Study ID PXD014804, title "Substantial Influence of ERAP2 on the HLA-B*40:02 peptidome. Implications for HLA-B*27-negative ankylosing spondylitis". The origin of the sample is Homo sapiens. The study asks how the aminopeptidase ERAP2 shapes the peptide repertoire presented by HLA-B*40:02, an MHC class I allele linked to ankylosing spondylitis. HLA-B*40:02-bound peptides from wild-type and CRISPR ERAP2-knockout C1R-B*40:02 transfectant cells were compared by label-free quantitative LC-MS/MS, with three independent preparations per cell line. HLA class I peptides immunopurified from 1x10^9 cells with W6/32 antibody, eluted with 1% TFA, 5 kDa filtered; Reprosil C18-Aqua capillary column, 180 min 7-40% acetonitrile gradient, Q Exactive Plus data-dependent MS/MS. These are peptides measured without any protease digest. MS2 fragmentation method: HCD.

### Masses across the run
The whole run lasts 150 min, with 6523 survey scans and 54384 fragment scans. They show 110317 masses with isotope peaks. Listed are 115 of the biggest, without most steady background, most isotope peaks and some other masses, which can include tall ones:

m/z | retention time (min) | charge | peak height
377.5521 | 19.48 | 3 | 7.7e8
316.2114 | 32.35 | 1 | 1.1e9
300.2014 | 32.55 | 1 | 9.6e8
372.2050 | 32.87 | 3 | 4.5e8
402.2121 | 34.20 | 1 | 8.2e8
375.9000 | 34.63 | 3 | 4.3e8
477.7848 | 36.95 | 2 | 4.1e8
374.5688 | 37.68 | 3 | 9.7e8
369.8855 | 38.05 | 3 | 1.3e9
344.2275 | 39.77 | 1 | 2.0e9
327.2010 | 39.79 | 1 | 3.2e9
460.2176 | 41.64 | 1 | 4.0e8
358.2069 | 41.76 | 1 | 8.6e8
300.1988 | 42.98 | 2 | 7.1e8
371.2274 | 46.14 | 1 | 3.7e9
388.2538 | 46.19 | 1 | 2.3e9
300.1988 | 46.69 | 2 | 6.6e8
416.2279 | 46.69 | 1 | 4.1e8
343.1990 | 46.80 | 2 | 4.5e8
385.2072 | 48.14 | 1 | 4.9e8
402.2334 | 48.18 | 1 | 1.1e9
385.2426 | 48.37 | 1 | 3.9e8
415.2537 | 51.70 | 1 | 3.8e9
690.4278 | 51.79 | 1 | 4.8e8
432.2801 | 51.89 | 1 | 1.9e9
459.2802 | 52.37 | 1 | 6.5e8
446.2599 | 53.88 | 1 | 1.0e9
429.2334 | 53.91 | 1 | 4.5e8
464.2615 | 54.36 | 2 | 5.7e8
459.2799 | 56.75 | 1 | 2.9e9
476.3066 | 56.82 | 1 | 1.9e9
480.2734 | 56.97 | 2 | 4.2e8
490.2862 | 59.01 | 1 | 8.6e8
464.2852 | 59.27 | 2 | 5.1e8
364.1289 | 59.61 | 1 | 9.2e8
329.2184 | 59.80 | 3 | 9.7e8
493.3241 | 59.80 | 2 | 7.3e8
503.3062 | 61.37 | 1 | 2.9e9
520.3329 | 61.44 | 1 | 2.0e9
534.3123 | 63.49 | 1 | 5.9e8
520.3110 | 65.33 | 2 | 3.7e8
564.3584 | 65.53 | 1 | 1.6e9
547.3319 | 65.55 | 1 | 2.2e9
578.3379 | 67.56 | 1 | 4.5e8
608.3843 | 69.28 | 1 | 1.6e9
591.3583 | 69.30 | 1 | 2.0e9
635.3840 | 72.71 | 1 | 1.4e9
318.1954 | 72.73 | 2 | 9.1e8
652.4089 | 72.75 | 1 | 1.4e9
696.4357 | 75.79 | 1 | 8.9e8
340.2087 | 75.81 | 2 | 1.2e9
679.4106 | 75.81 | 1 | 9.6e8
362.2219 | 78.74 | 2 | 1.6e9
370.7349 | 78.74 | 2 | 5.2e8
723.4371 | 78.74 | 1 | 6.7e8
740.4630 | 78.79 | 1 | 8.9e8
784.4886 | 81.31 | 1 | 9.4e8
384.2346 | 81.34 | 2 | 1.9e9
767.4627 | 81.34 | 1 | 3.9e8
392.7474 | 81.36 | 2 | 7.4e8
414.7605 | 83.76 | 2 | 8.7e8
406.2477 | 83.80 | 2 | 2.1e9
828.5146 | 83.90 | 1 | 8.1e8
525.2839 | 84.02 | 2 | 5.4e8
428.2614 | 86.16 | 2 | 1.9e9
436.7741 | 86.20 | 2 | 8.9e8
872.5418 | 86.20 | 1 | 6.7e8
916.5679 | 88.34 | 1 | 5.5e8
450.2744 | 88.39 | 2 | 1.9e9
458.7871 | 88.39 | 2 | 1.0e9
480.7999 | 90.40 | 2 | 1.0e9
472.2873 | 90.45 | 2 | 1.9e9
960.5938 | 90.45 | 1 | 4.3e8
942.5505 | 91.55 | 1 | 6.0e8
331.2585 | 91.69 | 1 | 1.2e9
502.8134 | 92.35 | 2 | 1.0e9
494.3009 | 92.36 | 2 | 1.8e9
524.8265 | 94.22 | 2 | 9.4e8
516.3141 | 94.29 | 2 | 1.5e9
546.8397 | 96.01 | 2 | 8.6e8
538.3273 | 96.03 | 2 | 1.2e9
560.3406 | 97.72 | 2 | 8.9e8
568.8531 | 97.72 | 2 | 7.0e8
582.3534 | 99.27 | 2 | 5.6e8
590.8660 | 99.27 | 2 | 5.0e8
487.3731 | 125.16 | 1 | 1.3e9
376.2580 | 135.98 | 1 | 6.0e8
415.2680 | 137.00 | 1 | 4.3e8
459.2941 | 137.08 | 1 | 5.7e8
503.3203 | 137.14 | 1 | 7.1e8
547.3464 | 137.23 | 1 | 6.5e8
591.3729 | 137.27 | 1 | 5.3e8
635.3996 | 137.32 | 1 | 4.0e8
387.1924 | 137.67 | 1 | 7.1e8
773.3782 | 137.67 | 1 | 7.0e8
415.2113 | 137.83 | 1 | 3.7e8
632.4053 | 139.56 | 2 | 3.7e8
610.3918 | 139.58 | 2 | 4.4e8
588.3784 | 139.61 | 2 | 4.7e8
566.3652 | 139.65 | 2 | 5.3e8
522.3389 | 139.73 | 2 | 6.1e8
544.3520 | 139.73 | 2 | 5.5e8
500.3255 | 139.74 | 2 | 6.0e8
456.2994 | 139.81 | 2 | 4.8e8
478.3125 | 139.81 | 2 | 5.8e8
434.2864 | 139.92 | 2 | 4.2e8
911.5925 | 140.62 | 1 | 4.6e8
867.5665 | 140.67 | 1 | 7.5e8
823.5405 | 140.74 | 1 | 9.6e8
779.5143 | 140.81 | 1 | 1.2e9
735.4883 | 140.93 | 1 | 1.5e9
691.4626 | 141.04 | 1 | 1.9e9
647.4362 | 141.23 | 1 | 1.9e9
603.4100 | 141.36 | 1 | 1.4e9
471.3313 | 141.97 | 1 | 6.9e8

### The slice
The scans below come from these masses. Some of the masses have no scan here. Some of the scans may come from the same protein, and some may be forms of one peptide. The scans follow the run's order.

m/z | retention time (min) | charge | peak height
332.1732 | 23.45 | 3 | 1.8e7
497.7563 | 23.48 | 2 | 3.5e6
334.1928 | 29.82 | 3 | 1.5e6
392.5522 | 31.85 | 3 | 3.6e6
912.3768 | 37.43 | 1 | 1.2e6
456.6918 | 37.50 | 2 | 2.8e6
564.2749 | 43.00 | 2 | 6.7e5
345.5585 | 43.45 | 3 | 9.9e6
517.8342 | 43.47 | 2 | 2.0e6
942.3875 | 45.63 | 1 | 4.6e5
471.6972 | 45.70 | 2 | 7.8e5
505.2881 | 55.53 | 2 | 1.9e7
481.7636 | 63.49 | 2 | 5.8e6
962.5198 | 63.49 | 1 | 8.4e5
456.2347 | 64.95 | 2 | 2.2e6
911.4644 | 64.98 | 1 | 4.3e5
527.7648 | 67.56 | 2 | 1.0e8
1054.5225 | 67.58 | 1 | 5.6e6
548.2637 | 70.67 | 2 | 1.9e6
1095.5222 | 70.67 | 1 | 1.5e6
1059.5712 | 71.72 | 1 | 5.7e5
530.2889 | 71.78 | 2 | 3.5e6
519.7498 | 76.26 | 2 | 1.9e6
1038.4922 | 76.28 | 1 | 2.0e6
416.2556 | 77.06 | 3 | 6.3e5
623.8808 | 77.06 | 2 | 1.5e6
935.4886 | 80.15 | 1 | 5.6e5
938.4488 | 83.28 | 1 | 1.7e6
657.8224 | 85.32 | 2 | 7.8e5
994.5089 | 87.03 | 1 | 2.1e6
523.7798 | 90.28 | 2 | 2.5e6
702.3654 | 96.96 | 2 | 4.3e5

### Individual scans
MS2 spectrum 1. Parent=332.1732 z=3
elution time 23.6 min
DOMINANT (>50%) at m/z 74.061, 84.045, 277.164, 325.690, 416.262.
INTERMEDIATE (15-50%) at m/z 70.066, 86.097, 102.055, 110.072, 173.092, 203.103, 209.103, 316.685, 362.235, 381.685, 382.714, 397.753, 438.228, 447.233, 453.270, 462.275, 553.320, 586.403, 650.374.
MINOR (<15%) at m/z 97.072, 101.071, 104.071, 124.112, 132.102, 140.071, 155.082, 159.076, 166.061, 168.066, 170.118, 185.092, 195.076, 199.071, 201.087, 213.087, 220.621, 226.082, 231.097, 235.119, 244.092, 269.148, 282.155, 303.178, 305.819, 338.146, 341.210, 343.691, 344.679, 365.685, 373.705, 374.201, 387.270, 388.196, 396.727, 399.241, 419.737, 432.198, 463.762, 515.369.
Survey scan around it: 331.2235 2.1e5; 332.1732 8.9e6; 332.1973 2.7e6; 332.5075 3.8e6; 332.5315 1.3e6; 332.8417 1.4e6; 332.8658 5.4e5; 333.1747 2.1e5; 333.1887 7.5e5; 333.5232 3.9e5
Explained peaks:
132.102: y1 +L
416.262: y4 +GAR
553.320: y5 +H
277.164: y5(2+)
650.374: y6 +P
325.690: y6(2+)
382.714: y7(2+) +N
447.233: y8(2+) +E
231.097: b2 +TE
374.201: y7-NH3(2+)
438.228: y8-H2O(2+)
213.087: b2-H2O
74.061: a1
203.103: a2
226.082: EN-H2O internal
235.119: PH internal
244.092: EN internal
70.066: Imm-P
84.045: Imm-E-H2O
86.097: Imm-L/I
102.055: Imm-E
110.072: Imm-H
Match: TENPHGARL
Conf.: 0.99
Protein: Tetratricopeptide repeat protein 4 (TTC4, O95801)

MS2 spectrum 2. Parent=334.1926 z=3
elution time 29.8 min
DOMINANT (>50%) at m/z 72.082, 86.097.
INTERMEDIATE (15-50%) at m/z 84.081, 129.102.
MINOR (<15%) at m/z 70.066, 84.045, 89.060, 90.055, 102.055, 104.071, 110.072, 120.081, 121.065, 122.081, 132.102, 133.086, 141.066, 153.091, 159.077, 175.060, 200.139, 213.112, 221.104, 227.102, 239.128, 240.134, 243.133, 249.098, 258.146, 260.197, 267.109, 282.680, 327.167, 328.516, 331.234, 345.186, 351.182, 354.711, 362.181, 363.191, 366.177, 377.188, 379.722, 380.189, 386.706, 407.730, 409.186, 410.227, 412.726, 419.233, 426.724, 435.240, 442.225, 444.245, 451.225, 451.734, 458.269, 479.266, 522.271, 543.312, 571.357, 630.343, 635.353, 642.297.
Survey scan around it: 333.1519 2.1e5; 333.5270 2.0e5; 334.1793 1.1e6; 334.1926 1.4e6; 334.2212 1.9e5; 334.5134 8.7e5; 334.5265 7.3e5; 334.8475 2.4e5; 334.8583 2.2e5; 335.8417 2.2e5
Explained peaks:
132.102: y1 +I
260.197: y2 +K
331.234: y3 +A
543.312: y5 +PD
630.343: y6 +S
379.722: y7(2+) +K
444.245: y8(2+) +E
243.133: b2 +IE
435.240: b8(2+)
426.724: b8-NH3(2+)
328.516: precursor-NH3(3+)
70.066: Imm-P
84.045: Imm-E-H2O
84.081: Imm-K-NH3
86.097: Imm-L/I
102.055: Imm-E
Match: IEKSPDAKI
Conf.: 0.99
Protein: Transformation/transcription domain-associated protein (TRRAP, Q9Y4A5)

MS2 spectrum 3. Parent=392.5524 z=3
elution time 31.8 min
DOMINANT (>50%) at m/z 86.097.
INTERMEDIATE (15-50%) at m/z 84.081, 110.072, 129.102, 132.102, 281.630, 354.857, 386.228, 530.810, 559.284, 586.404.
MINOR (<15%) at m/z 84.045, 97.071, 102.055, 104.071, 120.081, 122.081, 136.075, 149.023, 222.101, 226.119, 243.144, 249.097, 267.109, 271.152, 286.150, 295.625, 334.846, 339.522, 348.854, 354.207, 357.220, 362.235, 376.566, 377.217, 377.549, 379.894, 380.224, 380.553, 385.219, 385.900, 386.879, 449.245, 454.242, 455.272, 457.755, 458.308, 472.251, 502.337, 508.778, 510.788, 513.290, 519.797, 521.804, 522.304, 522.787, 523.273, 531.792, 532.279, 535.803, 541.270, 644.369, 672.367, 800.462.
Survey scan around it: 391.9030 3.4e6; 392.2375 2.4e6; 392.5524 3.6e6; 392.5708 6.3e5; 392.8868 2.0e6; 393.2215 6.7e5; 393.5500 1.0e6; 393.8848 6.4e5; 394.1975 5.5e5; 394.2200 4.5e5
Explained peaks:
132.102: y1 +L
458.308: y4 +RVA
586.404: y5 +K
362.235: y6(2+) +H
455.272: y7(2+) +W
519.797: y8(2+) +E
267.109: b2 +HE
295.625: b4(2+) +WH
510.788: y8-H2O(2+)
249.097: b2-H2O
386.879: precursor-NH3(3+)
84.045: Imm-E-H2O
84.081: Imm-K-NH3
86.097: Imm-L/I
102.055: Imm-E
110.072: Imm-H
Match: HEWHKRVAL
Conf.: 0.99
Protein: Pre-mRNA-splicing factor SYF1 (XAB2, Q9HCS7)
Probably mixed in: REVSSLKNKL (3+, m/z 391.90): b2 286.150, b3 385.219, b4 472.251, y4 502.337, b5 559.284, b6 672.367, b7 800.462

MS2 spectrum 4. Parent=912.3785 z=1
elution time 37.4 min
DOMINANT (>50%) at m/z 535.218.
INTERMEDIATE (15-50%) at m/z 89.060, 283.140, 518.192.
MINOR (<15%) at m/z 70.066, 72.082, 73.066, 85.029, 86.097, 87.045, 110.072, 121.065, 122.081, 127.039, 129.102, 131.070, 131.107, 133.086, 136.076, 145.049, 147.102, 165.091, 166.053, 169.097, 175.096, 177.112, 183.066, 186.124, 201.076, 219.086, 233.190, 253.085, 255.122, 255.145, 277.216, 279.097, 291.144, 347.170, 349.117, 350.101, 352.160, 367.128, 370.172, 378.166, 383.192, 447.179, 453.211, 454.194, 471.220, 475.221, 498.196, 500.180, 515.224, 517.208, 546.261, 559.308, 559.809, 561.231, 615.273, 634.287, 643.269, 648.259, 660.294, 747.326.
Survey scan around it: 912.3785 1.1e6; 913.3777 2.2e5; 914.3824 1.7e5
Explained peaks:
166.053: y1 +M[+15.9949]
253.085: y2 +S
367.128: y3 +N
535.218: y5 +PA
634.287: y6 +V
279.097: b2 +YD
378.166: b3 +V
475.221: b4 +P
546.261: b5 +A
660.294: b6 +N
747.326: b7 +S
349.117: y3-H2O
471.220: y5-CH4SO
517.208: y5-H2O
518.192: y5-NH3
643.269: b6-NH3
169.097: PA internal
283.140: PAN internal
370.172: PANS internal
383.192: DVPA internal
70.066: Imm-P
72.082: Imm-V
136.076: Imm-Y
Match: YDVPANSM[+15.9949]
Conf.: 0.99
Protein: Mitotic checkpoint protein BUB3 (BUB3, O43684)

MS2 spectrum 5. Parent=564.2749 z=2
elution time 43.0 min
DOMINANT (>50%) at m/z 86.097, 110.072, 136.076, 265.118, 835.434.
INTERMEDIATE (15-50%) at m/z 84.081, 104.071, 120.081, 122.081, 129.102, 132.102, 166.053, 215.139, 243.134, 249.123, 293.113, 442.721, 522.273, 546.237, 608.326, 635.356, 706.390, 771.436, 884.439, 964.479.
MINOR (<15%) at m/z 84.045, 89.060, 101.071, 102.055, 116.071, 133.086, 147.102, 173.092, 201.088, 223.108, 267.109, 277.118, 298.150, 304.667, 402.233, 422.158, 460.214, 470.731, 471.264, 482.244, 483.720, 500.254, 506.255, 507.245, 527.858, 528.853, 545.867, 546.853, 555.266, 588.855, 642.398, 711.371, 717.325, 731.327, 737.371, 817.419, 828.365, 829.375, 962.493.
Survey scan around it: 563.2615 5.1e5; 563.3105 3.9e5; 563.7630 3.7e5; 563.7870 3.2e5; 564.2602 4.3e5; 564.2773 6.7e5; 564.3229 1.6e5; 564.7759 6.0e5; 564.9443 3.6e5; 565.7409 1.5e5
Explained peaks:
166.053: y1 +M[+15.9949]
265.118: y2 +V
522.273: y4 +RT
635.356: y5 +I
706.390: y6 +A
835.434: y7 +E
964.479: y8 +E
293.113: b2 +YE
422.158: b3 +E
962.493: b8
642.398: y6-CH4SO
771.436: y7-CH4SO
817.419: y7-H2O
555.266: precursor-H2O(2+)
84.045: Imm-E-H2O
86.097: Imm-L/I
102.055: Imm-E
136.076: Imm-Y
Match: YEEAIRTVM[+15.9949]
Conf.: 0.99
Protein: Pre-mRNA-splicing factor SYF1 (XAB2, Q9HCS7)

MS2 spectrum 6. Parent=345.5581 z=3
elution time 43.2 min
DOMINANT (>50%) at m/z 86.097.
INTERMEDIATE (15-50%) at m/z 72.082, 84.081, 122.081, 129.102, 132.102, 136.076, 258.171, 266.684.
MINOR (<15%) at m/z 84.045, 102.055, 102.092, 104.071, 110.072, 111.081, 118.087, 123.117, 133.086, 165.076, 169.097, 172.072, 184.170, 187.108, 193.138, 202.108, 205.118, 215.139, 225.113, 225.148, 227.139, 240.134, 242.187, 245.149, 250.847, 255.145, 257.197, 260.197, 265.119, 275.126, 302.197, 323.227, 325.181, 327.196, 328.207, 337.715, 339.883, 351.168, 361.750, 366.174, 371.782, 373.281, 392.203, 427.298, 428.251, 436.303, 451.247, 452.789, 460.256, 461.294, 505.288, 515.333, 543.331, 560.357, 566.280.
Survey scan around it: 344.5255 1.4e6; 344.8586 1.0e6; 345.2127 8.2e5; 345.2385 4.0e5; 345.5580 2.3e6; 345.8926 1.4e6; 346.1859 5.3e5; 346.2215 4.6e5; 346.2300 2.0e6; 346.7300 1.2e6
Explained peaks:
132.102: y1 +L
260.197: y2 +K
373.281: y3 +L
371.782: y6(2+) +KKL
436.303: y7(2+) +E
242.187: y2-H2O
427.298: y7-H2O(2+)
265.119: a2
339.883: precursor-NH3(3+)
84.045: Imm-E-H2O
84.081: Imm-K-NH3
86.097: Imm-L/I
102.055: Imm-E
136.076: Imm-Y
Match: YEKKLLKL
Conf.: 0.98
Protein: Lamina-associated polypeptide 2, isoform alpha (TMPO, P42166)

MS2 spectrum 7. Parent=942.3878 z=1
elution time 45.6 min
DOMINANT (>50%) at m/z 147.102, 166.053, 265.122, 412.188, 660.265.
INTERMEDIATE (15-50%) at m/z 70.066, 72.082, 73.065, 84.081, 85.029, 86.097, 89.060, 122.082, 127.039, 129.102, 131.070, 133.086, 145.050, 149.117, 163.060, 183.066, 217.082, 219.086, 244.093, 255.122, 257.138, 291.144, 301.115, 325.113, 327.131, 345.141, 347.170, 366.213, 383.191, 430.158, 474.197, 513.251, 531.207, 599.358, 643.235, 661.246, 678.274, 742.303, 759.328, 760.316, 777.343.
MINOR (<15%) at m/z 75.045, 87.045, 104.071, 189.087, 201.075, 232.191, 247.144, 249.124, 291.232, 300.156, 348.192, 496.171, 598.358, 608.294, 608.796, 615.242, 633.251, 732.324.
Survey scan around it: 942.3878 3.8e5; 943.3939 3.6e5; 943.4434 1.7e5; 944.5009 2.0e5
Explained peaks:
166.053: y1 +M[+15.9949]
265.122: y2 +V
412.188: y3 +F
301.115: b3 +GEN
430.158: b4 +E
531.207: b5 +T
678.274: b6 +F
777.343: b7 +V
348.192: y3-CH4SO
660.265: b6-H2O
661.246: b6-NH3
759.328: b7-H2O
760.316: b7-NH3
327.131: NET-H2O internal
345.141: NET internal
72.082: Imm-V
Match: GENETFVM[+15.9949]
Conf.: 0.99
Protein: CD226 antigen (CD226, Q15762)

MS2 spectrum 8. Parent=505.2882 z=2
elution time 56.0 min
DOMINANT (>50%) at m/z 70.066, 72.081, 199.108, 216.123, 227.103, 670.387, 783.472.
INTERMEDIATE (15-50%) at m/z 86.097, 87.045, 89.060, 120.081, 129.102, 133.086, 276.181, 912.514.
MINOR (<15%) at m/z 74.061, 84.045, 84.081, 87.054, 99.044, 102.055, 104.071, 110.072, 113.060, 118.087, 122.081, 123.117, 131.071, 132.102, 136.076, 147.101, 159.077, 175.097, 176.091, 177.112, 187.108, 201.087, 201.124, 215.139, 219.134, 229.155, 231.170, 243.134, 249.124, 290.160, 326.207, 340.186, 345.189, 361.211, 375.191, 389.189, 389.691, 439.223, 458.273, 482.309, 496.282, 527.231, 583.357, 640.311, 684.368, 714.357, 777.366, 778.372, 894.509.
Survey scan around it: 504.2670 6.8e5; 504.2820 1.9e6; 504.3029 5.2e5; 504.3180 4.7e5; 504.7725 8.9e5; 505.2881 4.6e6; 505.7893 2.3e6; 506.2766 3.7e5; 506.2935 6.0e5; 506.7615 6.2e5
Explained peaks:
132.102: y1 +L
229.155: y2 +P
326.207: y3 +P
482.309: y4 +R
583.357: y5 +T
670.387: y6 +S
783.472: y7 +I
912.514: y8 +E
227.103: b2 +PE
340.186: b3 +I
684.368: b6 +STR
894.509: y8-H2O
199.108: a2
496.282: precursor-H2O(2+)
201.124: IS internal
215.139: EI-CO internal
243.134: EI internal
345.189: STR internal
458.273: ISTR internal
70.066: Imm-P
74.061: Imm-T
84.045: Imm-E-H2O
86.097: Imm-L/I
102.055: Imm-E
Match: PEISTRPPL
Conf.: 0.99
Protein: Lamina-associated polypeptide 2, isoform alpha (TMPO, P42166)

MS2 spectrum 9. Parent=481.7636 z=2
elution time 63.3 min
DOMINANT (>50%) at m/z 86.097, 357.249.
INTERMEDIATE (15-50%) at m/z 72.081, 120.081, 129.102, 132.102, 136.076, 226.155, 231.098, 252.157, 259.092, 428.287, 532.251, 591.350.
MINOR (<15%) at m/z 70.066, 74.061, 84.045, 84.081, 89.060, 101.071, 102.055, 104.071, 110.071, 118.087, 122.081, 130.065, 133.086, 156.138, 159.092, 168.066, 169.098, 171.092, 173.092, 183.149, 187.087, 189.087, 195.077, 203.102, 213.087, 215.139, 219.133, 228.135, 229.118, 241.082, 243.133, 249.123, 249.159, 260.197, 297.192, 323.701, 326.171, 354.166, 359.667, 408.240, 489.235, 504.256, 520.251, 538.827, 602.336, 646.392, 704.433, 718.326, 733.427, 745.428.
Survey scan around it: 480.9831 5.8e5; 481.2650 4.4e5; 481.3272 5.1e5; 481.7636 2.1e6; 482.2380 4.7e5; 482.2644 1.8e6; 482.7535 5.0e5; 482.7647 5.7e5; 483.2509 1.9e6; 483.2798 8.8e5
Explained peaks:
132.102: y1 +L
260.197: y2 +K
357.249: y3 +P
428.287: y4 +A
591.350: y5 +Y
704.433: y6 +I
259.092: b2 +EE
408.240: y7-H2O(2+)
241.082: b2-H2O
354.166: b3-H2O
102.055: a1
231.098: a2
169.098: AP internal
215.139: EI-CO internal
226.155: PK internal
243.133: EI internal
297.192: APK internal
70.066: Imm-P
84.045: Imm-E-H2O
84.081: Imm-K-NH3
86.097: Imm-L/I
136.076: Imm-Y
Match: EEIYAPKL
Conf.: 0.99
Protein: G1/S-specific cyclin-E2 (CCNE2, O96020)

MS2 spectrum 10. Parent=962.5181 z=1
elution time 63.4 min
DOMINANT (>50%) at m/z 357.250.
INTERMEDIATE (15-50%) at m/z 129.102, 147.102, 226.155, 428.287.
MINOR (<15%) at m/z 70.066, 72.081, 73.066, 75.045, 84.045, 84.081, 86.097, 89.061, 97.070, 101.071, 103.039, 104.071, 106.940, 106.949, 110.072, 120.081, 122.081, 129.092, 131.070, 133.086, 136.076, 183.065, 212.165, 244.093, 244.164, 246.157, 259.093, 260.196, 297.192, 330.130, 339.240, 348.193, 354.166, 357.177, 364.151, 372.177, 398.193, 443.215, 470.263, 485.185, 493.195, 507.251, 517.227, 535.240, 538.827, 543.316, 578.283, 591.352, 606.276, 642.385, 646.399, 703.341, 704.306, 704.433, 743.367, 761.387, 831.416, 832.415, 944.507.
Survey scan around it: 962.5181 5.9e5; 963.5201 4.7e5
Same neutral mass as scan 9, at another charge and at about the same time. Recurring here: scan 9's b2, y2, y3, y4, y5 and y6.
Explained peaks:
260.196: y2 +KL
357.250: y3 +P
428.287: y4 +A
591.352: y5 +Y
704.433: y6 +I
259.093: b2 +EE
372.177: b3 +I
535.240: b4 +Y
606.276: b5 +A
831.416: b7 +PK
339.240: y3-H2O
517.227: b4-H2O
578.283: a5
944.507: precursor-H2O
226.155: PK internal
297.192: APK internal
348.193: IYA internal
70.066: Imm-P
84.045: Imm-E-H2O
84.081: Imm-K-NH3
86.097: Imm-L/I
136.076: Imm-Y
Match: EEIYAPKL
Conf.: 0.99
Protein: G1/S-specific cyclin-E2 (CCNE2, O96020)

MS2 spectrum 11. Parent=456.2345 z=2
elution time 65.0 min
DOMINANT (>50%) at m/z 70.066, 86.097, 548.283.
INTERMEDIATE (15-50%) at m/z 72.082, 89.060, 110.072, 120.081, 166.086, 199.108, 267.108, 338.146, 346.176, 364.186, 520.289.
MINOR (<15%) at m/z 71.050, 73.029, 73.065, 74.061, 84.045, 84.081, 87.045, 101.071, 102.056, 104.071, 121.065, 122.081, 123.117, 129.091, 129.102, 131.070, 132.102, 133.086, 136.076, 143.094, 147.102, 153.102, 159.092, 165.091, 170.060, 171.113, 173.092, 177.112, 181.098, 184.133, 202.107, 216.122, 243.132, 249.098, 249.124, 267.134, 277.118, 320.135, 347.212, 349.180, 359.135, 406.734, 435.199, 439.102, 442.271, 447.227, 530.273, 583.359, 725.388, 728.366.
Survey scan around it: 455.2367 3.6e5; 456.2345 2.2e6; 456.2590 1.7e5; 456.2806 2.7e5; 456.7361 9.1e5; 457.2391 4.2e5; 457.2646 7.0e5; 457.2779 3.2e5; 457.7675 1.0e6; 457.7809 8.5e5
Explained peaks:
166.086: y1 +F
267.134: y2 +T
364.186: y3 +P
267.108: b2 +HE
338.146: b3 +A
435.199: b4 +P
548.283: b5 +I
249.124: y2-H2O
346.176: y3-H2O
249.098: b2-H2O
320.135: b3-H2O
530.273: b5-H2O
728.366: b7-H2O
520.289: a5
447.227: precursor-H2O(2+)
171.113: PT-CO internal
181.098: PT-H2O internal
199.108: PT internal
70.066: Imm-P
74.061: Imm-T
84.045: Imm-E-H2O
86.097: Imm-L/I
102.056: Imm-E
110.072: Imm-H
120.081: Imm-F
Match: HEAPIPTF
Conf.: 0.99
Protein: SH2 domain-containing protein 2A (SH2D2A, Q9NP31)

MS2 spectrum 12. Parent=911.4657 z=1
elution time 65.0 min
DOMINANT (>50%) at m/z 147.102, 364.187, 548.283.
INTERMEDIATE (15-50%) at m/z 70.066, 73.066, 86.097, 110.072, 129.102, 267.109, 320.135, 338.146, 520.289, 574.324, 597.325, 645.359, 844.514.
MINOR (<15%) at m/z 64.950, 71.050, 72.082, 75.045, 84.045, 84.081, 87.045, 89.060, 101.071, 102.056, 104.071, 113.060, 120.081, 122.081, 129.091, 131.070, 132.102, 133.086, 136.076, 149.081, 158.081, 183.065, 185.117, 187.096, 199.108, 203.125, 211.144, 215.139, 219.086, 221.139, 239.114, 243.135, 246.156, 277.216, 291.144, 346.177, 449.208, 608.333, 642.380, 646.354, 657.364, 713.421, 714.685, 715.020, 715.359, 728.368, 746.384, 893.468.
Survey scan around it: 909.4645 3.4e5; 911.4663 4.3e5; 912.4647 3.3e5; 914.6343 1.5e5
Same neutral mass as scan 11, at another charge and at about the same time. Shared peaks include that scan's b2, b3, b5 and y3.
Explained peaks:
364.187: y3 +PTF
574.324: y5 +PI
645.359: y6 +A
267.109: b2 +HE
338.146: b3 +A
548.283: b5 +PI
746.384: b7 +PT
346.177: y3-H2O
728.368: b7-H2O
239.114: a2
520.289: a5
199.108: PT internal
211.144: PI internal
70.066: Imm-P
84.045: Imm-E-H2O
86.097: Imm-L/I
102.056: Imm-E
110.072: Imm-H
120.081: Imm-F
Match: HEAPIPTF
Conf.: 0.99
Protein: SH2 domain-containing protein 2A (SH2D2A, Q9NP31)

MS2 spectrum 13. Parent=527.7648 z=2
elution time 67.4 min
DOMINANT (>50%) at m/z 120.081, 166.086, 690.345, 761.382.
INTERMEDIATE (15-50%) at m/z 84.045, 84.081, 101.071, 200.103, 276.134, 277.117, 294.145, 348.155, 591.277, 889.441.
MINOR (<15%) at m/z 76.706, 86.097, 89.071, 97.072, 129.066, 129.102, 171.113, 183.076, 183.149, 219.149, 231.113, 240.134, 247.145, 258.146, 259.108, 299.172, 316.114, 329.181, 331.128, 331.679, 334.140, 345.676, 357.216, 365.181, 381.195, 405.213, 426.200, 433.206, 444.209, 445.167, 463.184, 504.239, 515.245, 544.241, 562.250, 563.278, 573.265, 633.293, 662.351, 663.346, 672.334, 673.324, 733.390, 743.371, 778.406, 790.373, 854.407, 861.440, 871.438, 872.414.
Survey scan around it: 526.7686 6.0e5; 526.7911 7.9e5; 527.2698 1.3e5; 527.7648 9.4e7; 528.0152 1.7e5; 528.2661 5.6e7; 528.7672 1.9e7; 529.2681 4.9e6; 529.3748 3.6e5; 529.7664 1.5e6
Explained peaks:
166.086: y1 +F
294.145: y2 +Q
365.181: y3 +A
258.146: b2 +KE
444.209: b4 +GE
591.277: b5 +F
690.345: b6 +V
345.676: b6(2+)
761.382: b7 +A
381.195: b7(2+)
889.441: b8 +Q
276.134: y2-H2O
277.117: y2-NH3
348.155: y3-NH3
240.134: b2-H2O
426.200: b4-H2O
573.265: b5-H2O
672.334: b6-H2O
673.324: b6-NH3
743.371: b7-H2O
871.438: b8-H2O
872.414: b8-NH3
662.351: a6
733.390: a7
861.440: a8
171.113: VA internal
200.103: AQ internal
219.149: FV-CO internal
247.145: FV internal
299.172: VAQ internal
316.114: EGE internal
334.140: GEF internal
433.206: GEFV internal
463.184: EGEF internal
84.045: Imm-E-H2O
84.081: Imm-K-NH3
101.071: Imm-Q
120.081: Imm-F
Match: KEGEFVAQF
Conf.: 0.99
Protein: Proliferation-associated protein 2G4 (PA2G4, Q9UQ80)

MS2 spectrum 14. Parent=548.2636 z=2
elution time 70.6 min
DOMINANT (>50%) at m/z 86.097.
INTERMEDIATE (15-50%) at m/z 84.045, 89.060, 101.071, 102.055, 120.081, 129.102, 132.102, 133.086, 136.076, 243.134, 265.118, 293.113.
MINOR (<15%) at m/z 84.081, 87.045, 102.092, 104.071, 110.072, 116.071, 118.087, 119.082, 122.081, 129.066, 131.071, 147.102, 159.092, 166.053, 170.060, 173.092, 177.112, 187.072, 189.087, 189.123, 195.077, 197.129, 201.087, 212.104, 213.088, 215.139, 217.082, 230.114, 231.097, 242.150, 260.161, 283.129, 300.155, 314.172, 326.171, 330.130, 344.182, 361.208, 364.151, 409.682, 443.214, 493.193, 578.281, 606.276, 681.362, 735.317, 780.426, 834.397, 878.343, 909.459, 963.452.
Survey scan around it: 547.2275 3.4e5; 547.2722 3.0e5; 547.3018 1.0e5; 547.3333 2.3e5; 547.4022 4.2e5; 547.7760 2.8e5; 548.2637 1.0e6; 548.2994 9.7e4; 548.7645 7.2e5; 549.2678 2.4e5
Explained peaks:
132.102: y1 +L
260.161: y2 +Q
361.208: y3 +T
293.113: b2 +YE
364.151: b3 +A
493.193: b4 +E
606.276: b5 +L
735.317: b6 +E
242.150: y2-H2O
243.134: y2-NH3
344.182: y3-NH3
265.118: a2
578.281: a5
314.172: AEL internal
330.130: EAE internal
443.214: EAEL internal
84.045: Imm-E-H2O
86.097: Imm-L/I
101.071: Imm-Q
102.055: Imm-E
136.076: Imm-Y
Match: YEAELETQL
Conf.: 0.99
Protein: Nuclear distribution protein nudE homolog 1 (NDE1, Q9NXR1)

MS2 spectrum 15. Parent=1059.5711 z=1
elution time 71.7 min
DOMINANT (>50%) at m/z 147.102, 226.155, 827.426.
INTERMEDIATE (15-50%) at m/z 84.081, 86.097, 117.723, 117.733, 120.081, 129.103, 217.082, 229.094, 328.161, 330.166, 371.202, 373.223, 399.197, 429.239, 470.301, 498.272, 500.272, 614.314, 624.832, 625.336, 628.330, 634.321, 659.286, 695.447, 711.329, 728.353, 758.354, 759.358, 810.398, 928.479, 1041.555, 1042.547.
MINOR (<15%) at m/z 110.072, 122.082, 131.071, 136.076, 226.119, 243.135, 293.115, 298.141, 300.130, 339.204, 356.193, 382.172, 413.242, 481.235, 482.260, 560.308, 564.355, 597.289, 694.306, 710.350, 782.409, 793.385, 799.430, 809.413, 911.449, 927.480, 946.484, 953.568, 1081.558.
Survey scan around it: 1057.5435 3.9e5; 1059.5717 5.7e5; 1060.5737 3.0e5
Explained peaks:
560.308: y5
217.082: b2 +SE
330.166: b3 +L
429.239: b4 +V
500.272: b5 +A
614.314: b6 +N
728.353: b7 +N
827.426: b8 +V
928.479: b9 +T
482.260: b5-H2O
597.289: b6-NH3
710.350: b7-H2O
711.329: b7-NH3
809.413: b8-H2O
810.398: b8-NH3
911.449: b9-NH3
799.430: a8
1041.555: precursor-H2O
1042.547: precursor-NH3
300.130: ANN internal
328.161: NNV internal
399.197: VANN internal
413.242: ELVA internal
86.097: Imm-L/I
Match: SELVANNVTL
Conf.: 0.99
Protein: Lamina-associated polypeptide 2, isoform alpha (TMPO, P42166)

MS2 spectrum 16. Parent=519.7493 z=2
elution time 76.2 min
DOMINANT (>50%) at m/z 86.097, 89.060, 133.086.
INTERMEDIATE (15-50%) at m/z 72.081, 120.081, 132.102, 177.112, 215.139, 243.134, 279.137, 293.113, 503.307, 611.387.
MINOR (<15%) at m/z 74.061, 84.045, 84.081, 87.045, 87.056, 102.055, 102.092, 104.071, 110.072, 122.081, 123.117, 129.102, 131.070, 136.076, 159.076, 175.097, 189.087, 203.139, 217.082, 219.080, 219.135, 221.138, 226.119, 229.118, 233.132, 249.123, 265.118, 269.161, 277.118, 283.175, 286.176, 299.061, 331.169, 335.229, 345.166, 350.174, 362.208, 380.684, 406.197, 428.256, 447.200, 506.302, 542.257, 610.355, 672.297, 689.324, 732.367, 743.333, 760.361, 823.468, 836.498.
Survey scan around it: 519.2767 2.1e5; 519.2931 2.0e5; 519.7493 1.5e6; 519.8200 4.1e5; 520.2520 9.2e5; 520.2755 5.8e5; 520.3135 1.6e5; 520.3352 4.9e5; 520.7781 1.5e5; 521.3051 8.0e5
Explained peaks:
132.102: y1 +L
279.137: y2 +M[+15.9949]
350.174: y3 +A
243.134: b2 +LE
542.257: b5 +ANN
689.324: b6 +F
760.361: b7 +A
672.297: b6-NH3
743.333: b7-NH3
215.139: a2
286.176: a3
732.367: a7
447.200: ANNF internal
84.045: Imm-E-H2O
86.097: Imm-L/I
87.056: Imm-N
102.055: Imm-E
120.081: Imm-F
Match: LEANNFAM[+15.9949]L
Conf.: 0.99
Protein: Signal peptide peptidase (HM13, Q8TCT9)

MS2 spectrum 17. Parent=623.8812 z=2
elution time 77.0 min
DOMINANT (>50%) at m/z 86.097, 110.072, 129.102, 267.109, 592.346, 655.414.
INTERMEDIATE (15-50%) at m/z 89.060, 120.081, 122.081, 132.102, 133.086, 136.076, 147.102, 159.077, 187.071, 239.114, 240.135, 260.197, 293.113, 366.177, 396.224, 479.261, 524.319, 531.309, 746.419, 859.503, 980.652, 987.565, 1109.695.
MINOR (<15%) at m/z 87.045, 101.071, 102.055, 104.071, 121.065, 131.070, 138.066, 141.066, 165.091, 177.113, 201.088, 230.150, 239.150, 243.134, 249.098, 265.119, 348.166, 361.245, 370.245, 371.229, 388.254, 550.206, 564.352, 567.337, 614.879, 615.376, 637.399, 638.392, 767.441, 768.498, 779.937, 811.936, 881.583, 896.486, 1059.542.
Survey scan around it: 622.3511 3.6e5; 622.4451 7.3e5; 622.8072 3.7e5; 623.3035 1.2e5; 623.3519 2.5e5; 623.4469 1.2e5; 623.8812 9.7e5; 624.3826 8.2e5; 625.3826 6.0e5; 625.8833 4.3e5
Explained peaks:
132.102: y1 +L
260.197: y2 +K
388.254: y3 +Q
655.414: y6 +PGL
768.498: y7 +L
881.583: y8 +L
980.652: y9 +V
1109.695: y10 +E
267.109: b2 +HE
366.177: b3 +V
479.261: b4 +L
592.346: b5 +L
746.419: b7 +PG
859.503: b8 +L
987.565: b9 +Q
370.245: y3-H2O
371.229: y3-NH3
638.392: y6-NH3
249.098: b2-H2O
348.166: b3-H2O
239.114: a2
564.352: a5
614.879: precursor-H2O(2+)
396.224: PGLQ internal
524.319: PGLQK internal
86.097: Imm-L/I
101.071: Imm-Q
102.055: Imm-E
110.072: Imm-H
615.376: precursor-H2O(2+)+i
Match: HEVLLPGLQKL
Conf.: 0.99
Protein: Fumarate hydratase, mitochondrial (FH, P07954)

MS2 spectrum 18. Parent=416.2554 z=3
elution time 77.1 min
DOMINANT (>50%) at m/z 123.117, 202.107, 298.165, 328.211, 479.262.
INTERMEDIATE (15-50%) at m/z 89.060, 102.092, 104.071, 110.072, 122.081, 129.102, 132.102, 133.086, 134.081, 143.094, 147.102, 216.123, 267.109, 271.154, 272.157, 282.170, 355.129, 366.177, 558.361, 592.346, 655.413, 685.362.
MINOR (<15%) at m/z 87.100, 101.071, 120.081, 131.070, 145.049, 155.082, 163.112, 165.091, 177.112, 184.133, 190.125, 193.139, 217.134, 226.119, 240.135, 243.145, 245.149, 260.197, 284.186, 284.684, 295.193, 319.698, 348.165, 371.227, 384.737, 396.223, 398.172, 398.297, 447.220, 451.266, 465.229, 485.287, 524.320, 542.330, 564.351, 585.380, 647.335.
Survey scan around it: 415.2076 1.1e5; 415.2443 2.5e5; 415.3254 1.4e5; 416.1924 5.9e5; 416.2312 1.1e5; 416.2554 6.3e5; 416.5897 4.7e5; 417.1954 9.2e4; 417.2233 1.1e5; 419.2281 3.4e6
The same neutral mass as scan 17, at another charge and at about the same time. The peaks in common include that scan's b2, b3, b4, b5, y1, y2 and y6.
Explained peaks:
132.102: y1 +L
260.197: y2 +K
558.361: y5 +GLQ
655.413: y6 +P
328.211: y6(2+)
267.109: b2 +HE
366.177: b3 +V
479.262: b4 +L
240.135: b4(2+)
592.346: b5 +L
371.227: y3-NH3
319.698: y6-NH3(2+)
348.165: b3-H2O
451.266: a4
564.351: a5
396.223: PGLQ internal
524.320: PGLQK internal
101.071: Imm-Q
110.072: Imm-H
Match: HEVLLPGLQKL
Conf.: 0.99
Protein: Fumarate hydratase, mitochondrial (FH, P07954)

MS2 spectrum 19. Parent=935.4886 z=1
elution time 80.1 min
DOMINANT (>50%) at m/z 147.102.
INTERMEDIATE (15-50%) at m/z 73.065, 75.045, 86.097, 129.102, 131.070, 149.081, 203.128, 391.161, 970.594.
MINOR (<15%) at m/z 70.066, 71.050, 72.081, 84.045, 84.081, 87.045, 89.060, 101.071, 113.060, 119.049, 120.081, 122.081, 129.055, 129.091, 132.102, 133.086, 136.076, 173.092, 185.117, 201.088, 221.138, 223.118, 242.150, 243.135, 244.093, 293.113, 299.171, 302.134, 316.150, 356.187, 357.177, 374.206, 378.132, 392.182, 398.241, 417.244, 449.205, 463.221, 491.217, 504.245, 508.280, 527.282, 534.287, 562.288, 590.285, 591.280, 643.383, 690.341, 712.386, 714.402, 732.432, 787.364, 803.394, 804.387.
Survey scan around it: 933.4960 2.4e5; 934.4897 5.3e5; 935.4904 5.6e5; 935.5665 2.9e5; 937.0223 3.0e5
Explained peaks:
132.102: y1 +L
374.206: y3 +QN
643.383: y6 +VGL
293.113: b2 +YE
392.182: b3 +V
449.205: b4 +G
562.288: b5 +L
690.341: b6 +Q
804.387: b7 +N
527.282: y5-NH3
787.364: b7-NH3
72.081: Imm-V
84.045: Imm-E-H2O
86.097: Imm-L/I
101.071: Imm-Q
136.076: Imm-Y
Match: YEVGLQNL
Conf.: 0.99
Protein: ATPase MORC2 (MORC2, Q9Y6X9)

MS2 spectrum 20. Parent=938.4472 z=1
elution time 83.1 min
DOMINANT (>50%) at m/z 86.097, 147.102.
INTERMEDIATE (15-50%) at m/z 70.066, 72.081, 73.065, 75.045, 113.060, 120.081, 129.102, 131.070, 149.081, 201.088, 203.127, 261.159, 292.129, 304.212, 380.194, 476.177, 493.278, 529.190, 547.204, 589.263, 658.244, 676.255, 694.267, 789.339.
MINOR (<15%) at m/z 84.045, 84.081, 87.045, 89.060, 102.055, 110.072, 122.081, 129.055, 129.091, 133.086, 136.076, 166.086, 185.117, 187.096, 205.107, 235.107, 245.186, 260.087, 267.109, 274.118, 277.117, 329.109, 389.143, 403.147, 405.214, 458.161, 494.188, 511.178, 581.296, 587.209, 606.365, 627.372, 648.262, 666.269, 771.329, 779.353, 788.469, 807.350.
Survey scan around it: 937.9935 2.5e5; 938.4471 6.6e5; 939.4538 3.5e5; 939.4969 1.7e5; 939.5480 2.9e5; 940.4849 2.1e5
Explained peaks:
245.186: y2 +LL
201.088: b2 +AE
403.147: b4 +SD
547.204: b6 +GS
694.267: b7 +F
807.350: b8 +L
529.190: b6-H2O
676.255: b7-H2O
789.339: b8-H2O
666.269: a7
779.353: a8
260.087: SDG internal
274.118: GSF-H2O internal
292.129: GSF internal
405.214: GSFL internal
84.045: Imm-E-H2O
86.097: Imm-L/I
102.055: Imm-E
120.081: Imm-F
Match: AESDGSFLL
Conf.: 0.98
Protein: Mitochondrial inner membrane m-AAA protease component AFG3L2 (AFG3L2, Q9Y4W6)

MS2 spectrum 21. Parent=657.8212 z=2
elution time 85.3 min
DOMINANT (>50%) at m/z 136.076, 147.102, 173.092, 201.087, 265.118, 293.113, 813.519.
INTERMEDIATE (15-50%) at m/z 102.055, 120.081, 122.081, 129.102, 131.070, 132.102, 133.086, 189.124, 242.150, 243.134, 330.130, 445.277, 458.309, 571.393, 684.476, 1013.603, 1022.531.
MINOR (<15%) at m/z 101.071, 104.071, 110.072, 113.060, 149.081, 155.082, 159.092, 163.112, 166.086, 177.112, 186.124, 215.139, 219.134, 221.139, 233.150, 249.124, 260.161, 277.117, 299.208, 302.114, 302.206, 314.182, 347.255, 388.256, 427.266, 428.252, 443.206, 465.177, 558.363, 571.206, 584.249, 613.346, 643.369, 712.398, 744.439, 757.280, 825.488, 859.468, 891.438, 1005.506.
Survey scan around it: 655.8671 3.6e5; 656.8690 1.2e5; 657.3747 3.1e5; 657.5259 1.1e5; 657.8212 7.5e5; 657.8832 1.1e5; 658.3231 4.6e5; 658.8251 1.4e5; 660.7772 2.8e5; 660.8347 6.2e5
Explained peaks:
132.102: y1 +L
260.161: y2 +Q
388.256: y3 +K
445.277: y4 +G
558.363: y5 +I
744.439: y6 +W
859.468: y7 +D
1022.531: y8 +Y
293.113: b2 +YE
571.206: b4 +YD
757.280: b5 +W
242.150: y2-H2O
243.134: y2-NH3
427.266: y4-H2O
428.252: y4-NH3
1005.506: y8-NH3
265.118: a2
299.208: IGK internal
314.182: GKQ internal
465.177: YDW internal
101.071: Imm-Q
102.055: Imm-E
136.076: Imm-Y
159.092: Imm-W
Match: YEYDWIGKQL
Conf.: 0.99
Protein: Casein kinase I isoform gamma-3 (CSNK1G3, Q9Y6M4)

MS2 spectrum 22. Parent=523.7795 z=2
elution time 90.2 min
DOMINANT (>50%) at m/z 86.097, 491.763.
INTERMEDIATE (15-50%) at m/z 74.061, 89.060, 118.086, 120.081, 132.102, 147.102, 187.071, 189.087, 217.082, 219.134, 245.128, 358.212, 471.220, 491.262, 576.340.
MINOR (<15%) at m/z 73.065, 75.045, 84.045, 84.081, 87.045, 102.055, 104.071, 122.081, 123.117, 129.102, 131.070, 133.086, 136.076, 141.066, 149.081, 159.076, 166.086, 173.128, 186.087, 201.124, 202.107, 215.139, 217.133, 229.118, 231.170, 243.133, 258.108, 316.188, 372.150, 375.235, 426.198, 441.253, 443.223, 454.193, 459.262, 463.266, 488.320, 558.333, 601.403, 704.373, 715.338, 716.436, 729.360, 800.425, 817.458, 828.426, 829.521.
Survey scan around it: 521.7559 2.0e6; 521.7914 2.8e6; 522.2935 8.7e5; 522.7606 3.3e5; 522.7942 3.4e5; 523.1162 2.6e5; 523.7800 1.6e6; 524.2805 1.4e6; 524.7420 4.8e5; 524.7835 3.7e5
Explained peaks:
118.086: y1 +V
219.134: y2 +T
576.340: y5 +PFI
187.071: b2 +GE
258.108: b3 +A
372.150: b4 +N
471.220: b5 +V
715.338: b7 +PF
828.426: b8 +I
201.124: y2-H2O
558.333: y5-H2O
454.193: b5-NH3
159.076: a2
443.223: a5
800.425: a8
358.212: PFI internal
459.262: PFIT internal
74.061: Imm-T
84.045: Imm-E-H2O
86.097: Imm-L/I
102.055: Imm-E
120.081: Imm-F
Match: GEANVPFITV
Conf.: 0.99
Protein: Mitochondrial inner membrane m-AAA protease component AFG3L2 (AFG3L2, Q9Y4W6)

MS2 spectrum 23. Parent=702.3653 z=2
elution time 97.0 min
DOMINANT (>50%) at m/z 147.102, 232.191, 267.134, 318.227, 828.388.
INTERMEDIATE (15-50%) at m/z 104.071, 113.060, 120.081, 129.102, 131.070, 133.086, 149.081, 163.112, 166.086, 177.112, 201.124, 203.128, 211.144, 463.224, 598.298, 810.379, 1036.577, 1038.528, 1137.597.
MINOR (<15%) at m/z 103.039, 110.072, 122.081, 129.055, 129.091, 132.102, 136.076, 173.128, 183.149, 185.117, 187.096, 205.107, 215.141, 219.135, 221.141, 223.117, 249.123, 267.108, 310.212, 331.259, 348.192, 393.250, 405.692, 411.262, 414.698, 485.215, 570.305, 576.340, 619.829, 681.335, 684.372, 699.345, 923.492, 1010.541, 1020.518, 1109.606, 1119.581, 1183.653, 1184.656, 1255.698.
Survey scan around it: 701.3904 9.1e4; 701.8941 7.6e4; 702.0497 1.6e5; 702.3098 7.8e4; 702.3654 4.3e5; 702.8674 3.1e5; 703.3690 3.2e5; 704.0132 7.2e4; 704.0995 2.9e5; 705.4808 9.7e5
Explained peaks:
166.086: y1 +F
267.134: y2 +T
576.340: y5 +PLV
267.108: b2 +HE
485.215: b4 +FA
598.298: b5 +I
699.345: b6 +T
828.388: b7 +E
414.698: b7(2+)
463.224: b8(2+) +P
1038.528: b9 +L
1137.597: b10 +V
619.829: b11(2+) +T
249.123: y2-H2O
348.192: y3-H2O
681.335: b6-H2O
810.379: b7-H2O
405.692: b7-H2O(2+)
1020.518: b9-H2O
1119.581: b10-H2O
570.305: a5
1109.606: a10
310.212: PLV internal
411.262: PLVT internal
110.072: Imm-H
120.081: Imm-F
Match: HEFAITEPLVTF
Conf.: 0.99
Protein: Centrosomal protein of 55 kDa (CEP55, Q53EZ4)

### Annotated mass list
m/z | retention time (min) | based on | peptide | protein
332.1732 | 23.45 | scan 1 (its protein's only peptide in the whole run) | TENPHGARL | TTC4 (rests on one peptide)
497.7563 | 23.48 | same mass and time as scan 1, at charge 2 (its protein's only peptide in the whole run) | TENPHGARL | TTC4 (rests on one peptide)
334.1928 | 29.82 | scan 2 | IEKSPDAKI | TRRAP
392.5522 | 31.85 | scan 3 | HEWHKRVAL | XAB2
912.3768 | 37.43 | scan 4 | YDVPANSM[+15.9949] | BUB3
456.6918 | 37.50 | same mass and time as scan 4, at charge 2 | YDVPANSM[+15.9949] | BUB3
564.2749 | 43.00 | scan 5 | YEEAIRTVM[+15.9949] | XAB2
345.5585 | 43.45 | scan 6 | YEKKLLKL | TMPO
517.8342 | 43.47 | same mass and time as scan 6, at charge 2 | YEKKLLKL | TMPO
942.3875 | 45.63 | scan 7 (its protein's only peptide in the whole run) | GENETFVM[+15.9949] | CD226 (rests on one peptide)
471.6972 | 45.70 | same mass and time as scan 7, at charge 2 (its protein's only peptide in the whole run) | GENETFVM[+15.9949] | CD226 (rests on one peptide)
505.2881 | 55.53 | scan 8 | PEISTRPPL | TMPO
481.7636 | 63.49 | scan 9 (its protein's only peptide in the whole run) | EEIYAPKL | CCNE2 (rests on one peptide)
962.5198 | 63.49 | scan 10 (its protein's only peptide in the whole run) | EEIYAPKL | CCNE2 (rests on one peptide)
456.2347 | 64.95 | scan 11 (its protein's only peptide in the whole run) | HEAPIPTF | SH2D2A (rests on one peptide)
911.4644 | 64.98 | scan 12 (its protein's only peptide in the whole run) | HEAPIPTF | SH2D2A (rests on one peptide)
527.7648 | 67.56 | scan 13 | KEGEFVAQF | PA2G4
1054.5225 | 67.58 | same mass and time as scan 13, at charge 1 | KEGEFVAQF | PA2G4
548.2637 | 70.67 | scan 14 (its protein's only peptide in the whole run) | YEAELETQL | NDE1 (rests on one peptide)
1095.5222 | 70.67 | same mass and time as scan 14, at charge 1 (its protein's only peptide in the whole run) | YEAELETQL | NDE1 (rests on one peptide)
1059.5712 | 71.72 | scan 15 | SELVANNVTL | TMPO
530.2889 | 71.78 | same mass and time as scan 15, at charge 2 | SELVANNVTL | TMPO
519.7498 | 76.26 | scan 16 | LEANNFAM[+15.9949]L | HM13
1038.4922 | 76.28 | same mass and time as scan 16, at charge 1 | LEANNFAM[+15.9949]L | HM13
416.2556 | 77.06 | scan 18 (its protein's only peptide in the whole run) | HEVLLPGLQKL | FH (rests on one peptide)
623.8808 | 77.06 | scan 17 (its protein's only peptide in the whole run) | HEVLLPGLQKL | FH (rests on one peptide)
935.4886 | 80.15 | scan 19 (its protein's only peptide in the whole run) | YEVGLQNL | MORC2 (rests on one peptide)
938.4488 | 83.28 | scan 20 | AESDGSFLL | AFG3L2
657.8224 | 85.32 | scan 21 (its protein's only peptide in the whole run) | YEYDWIGKQL | CSNK1G3 (rests on one peptide)
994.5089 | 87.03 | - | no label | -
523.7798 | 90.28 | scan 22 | GEANVPFITV | AFG3L2
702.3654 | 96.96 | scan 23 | HEFAITEPLVTF | CEP55

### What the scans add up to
- Scans 3 and 5: 2 peptides of Pre-mRNA-splicing factor SYF1 (XAB2, Q9HCS7). These scans cover residues 279-287 and 358-366 of its 855 residues.
- Scans 6, 8 and 15: 3 peptides of Lamina-associated polypeptide 2, isoform alpha (TMPO, P42166). These scans cover residues 18-27, 142-149 and 225-233 of its 694 residues.
- Scans 20 and 22: 2 peptides of Mitochondrial inner membrane m-AAA protease component AFG3L2 (AFG3L2, Q9Y4W6). These scans cover residues 247-255 and 363-372 of its 797 residues.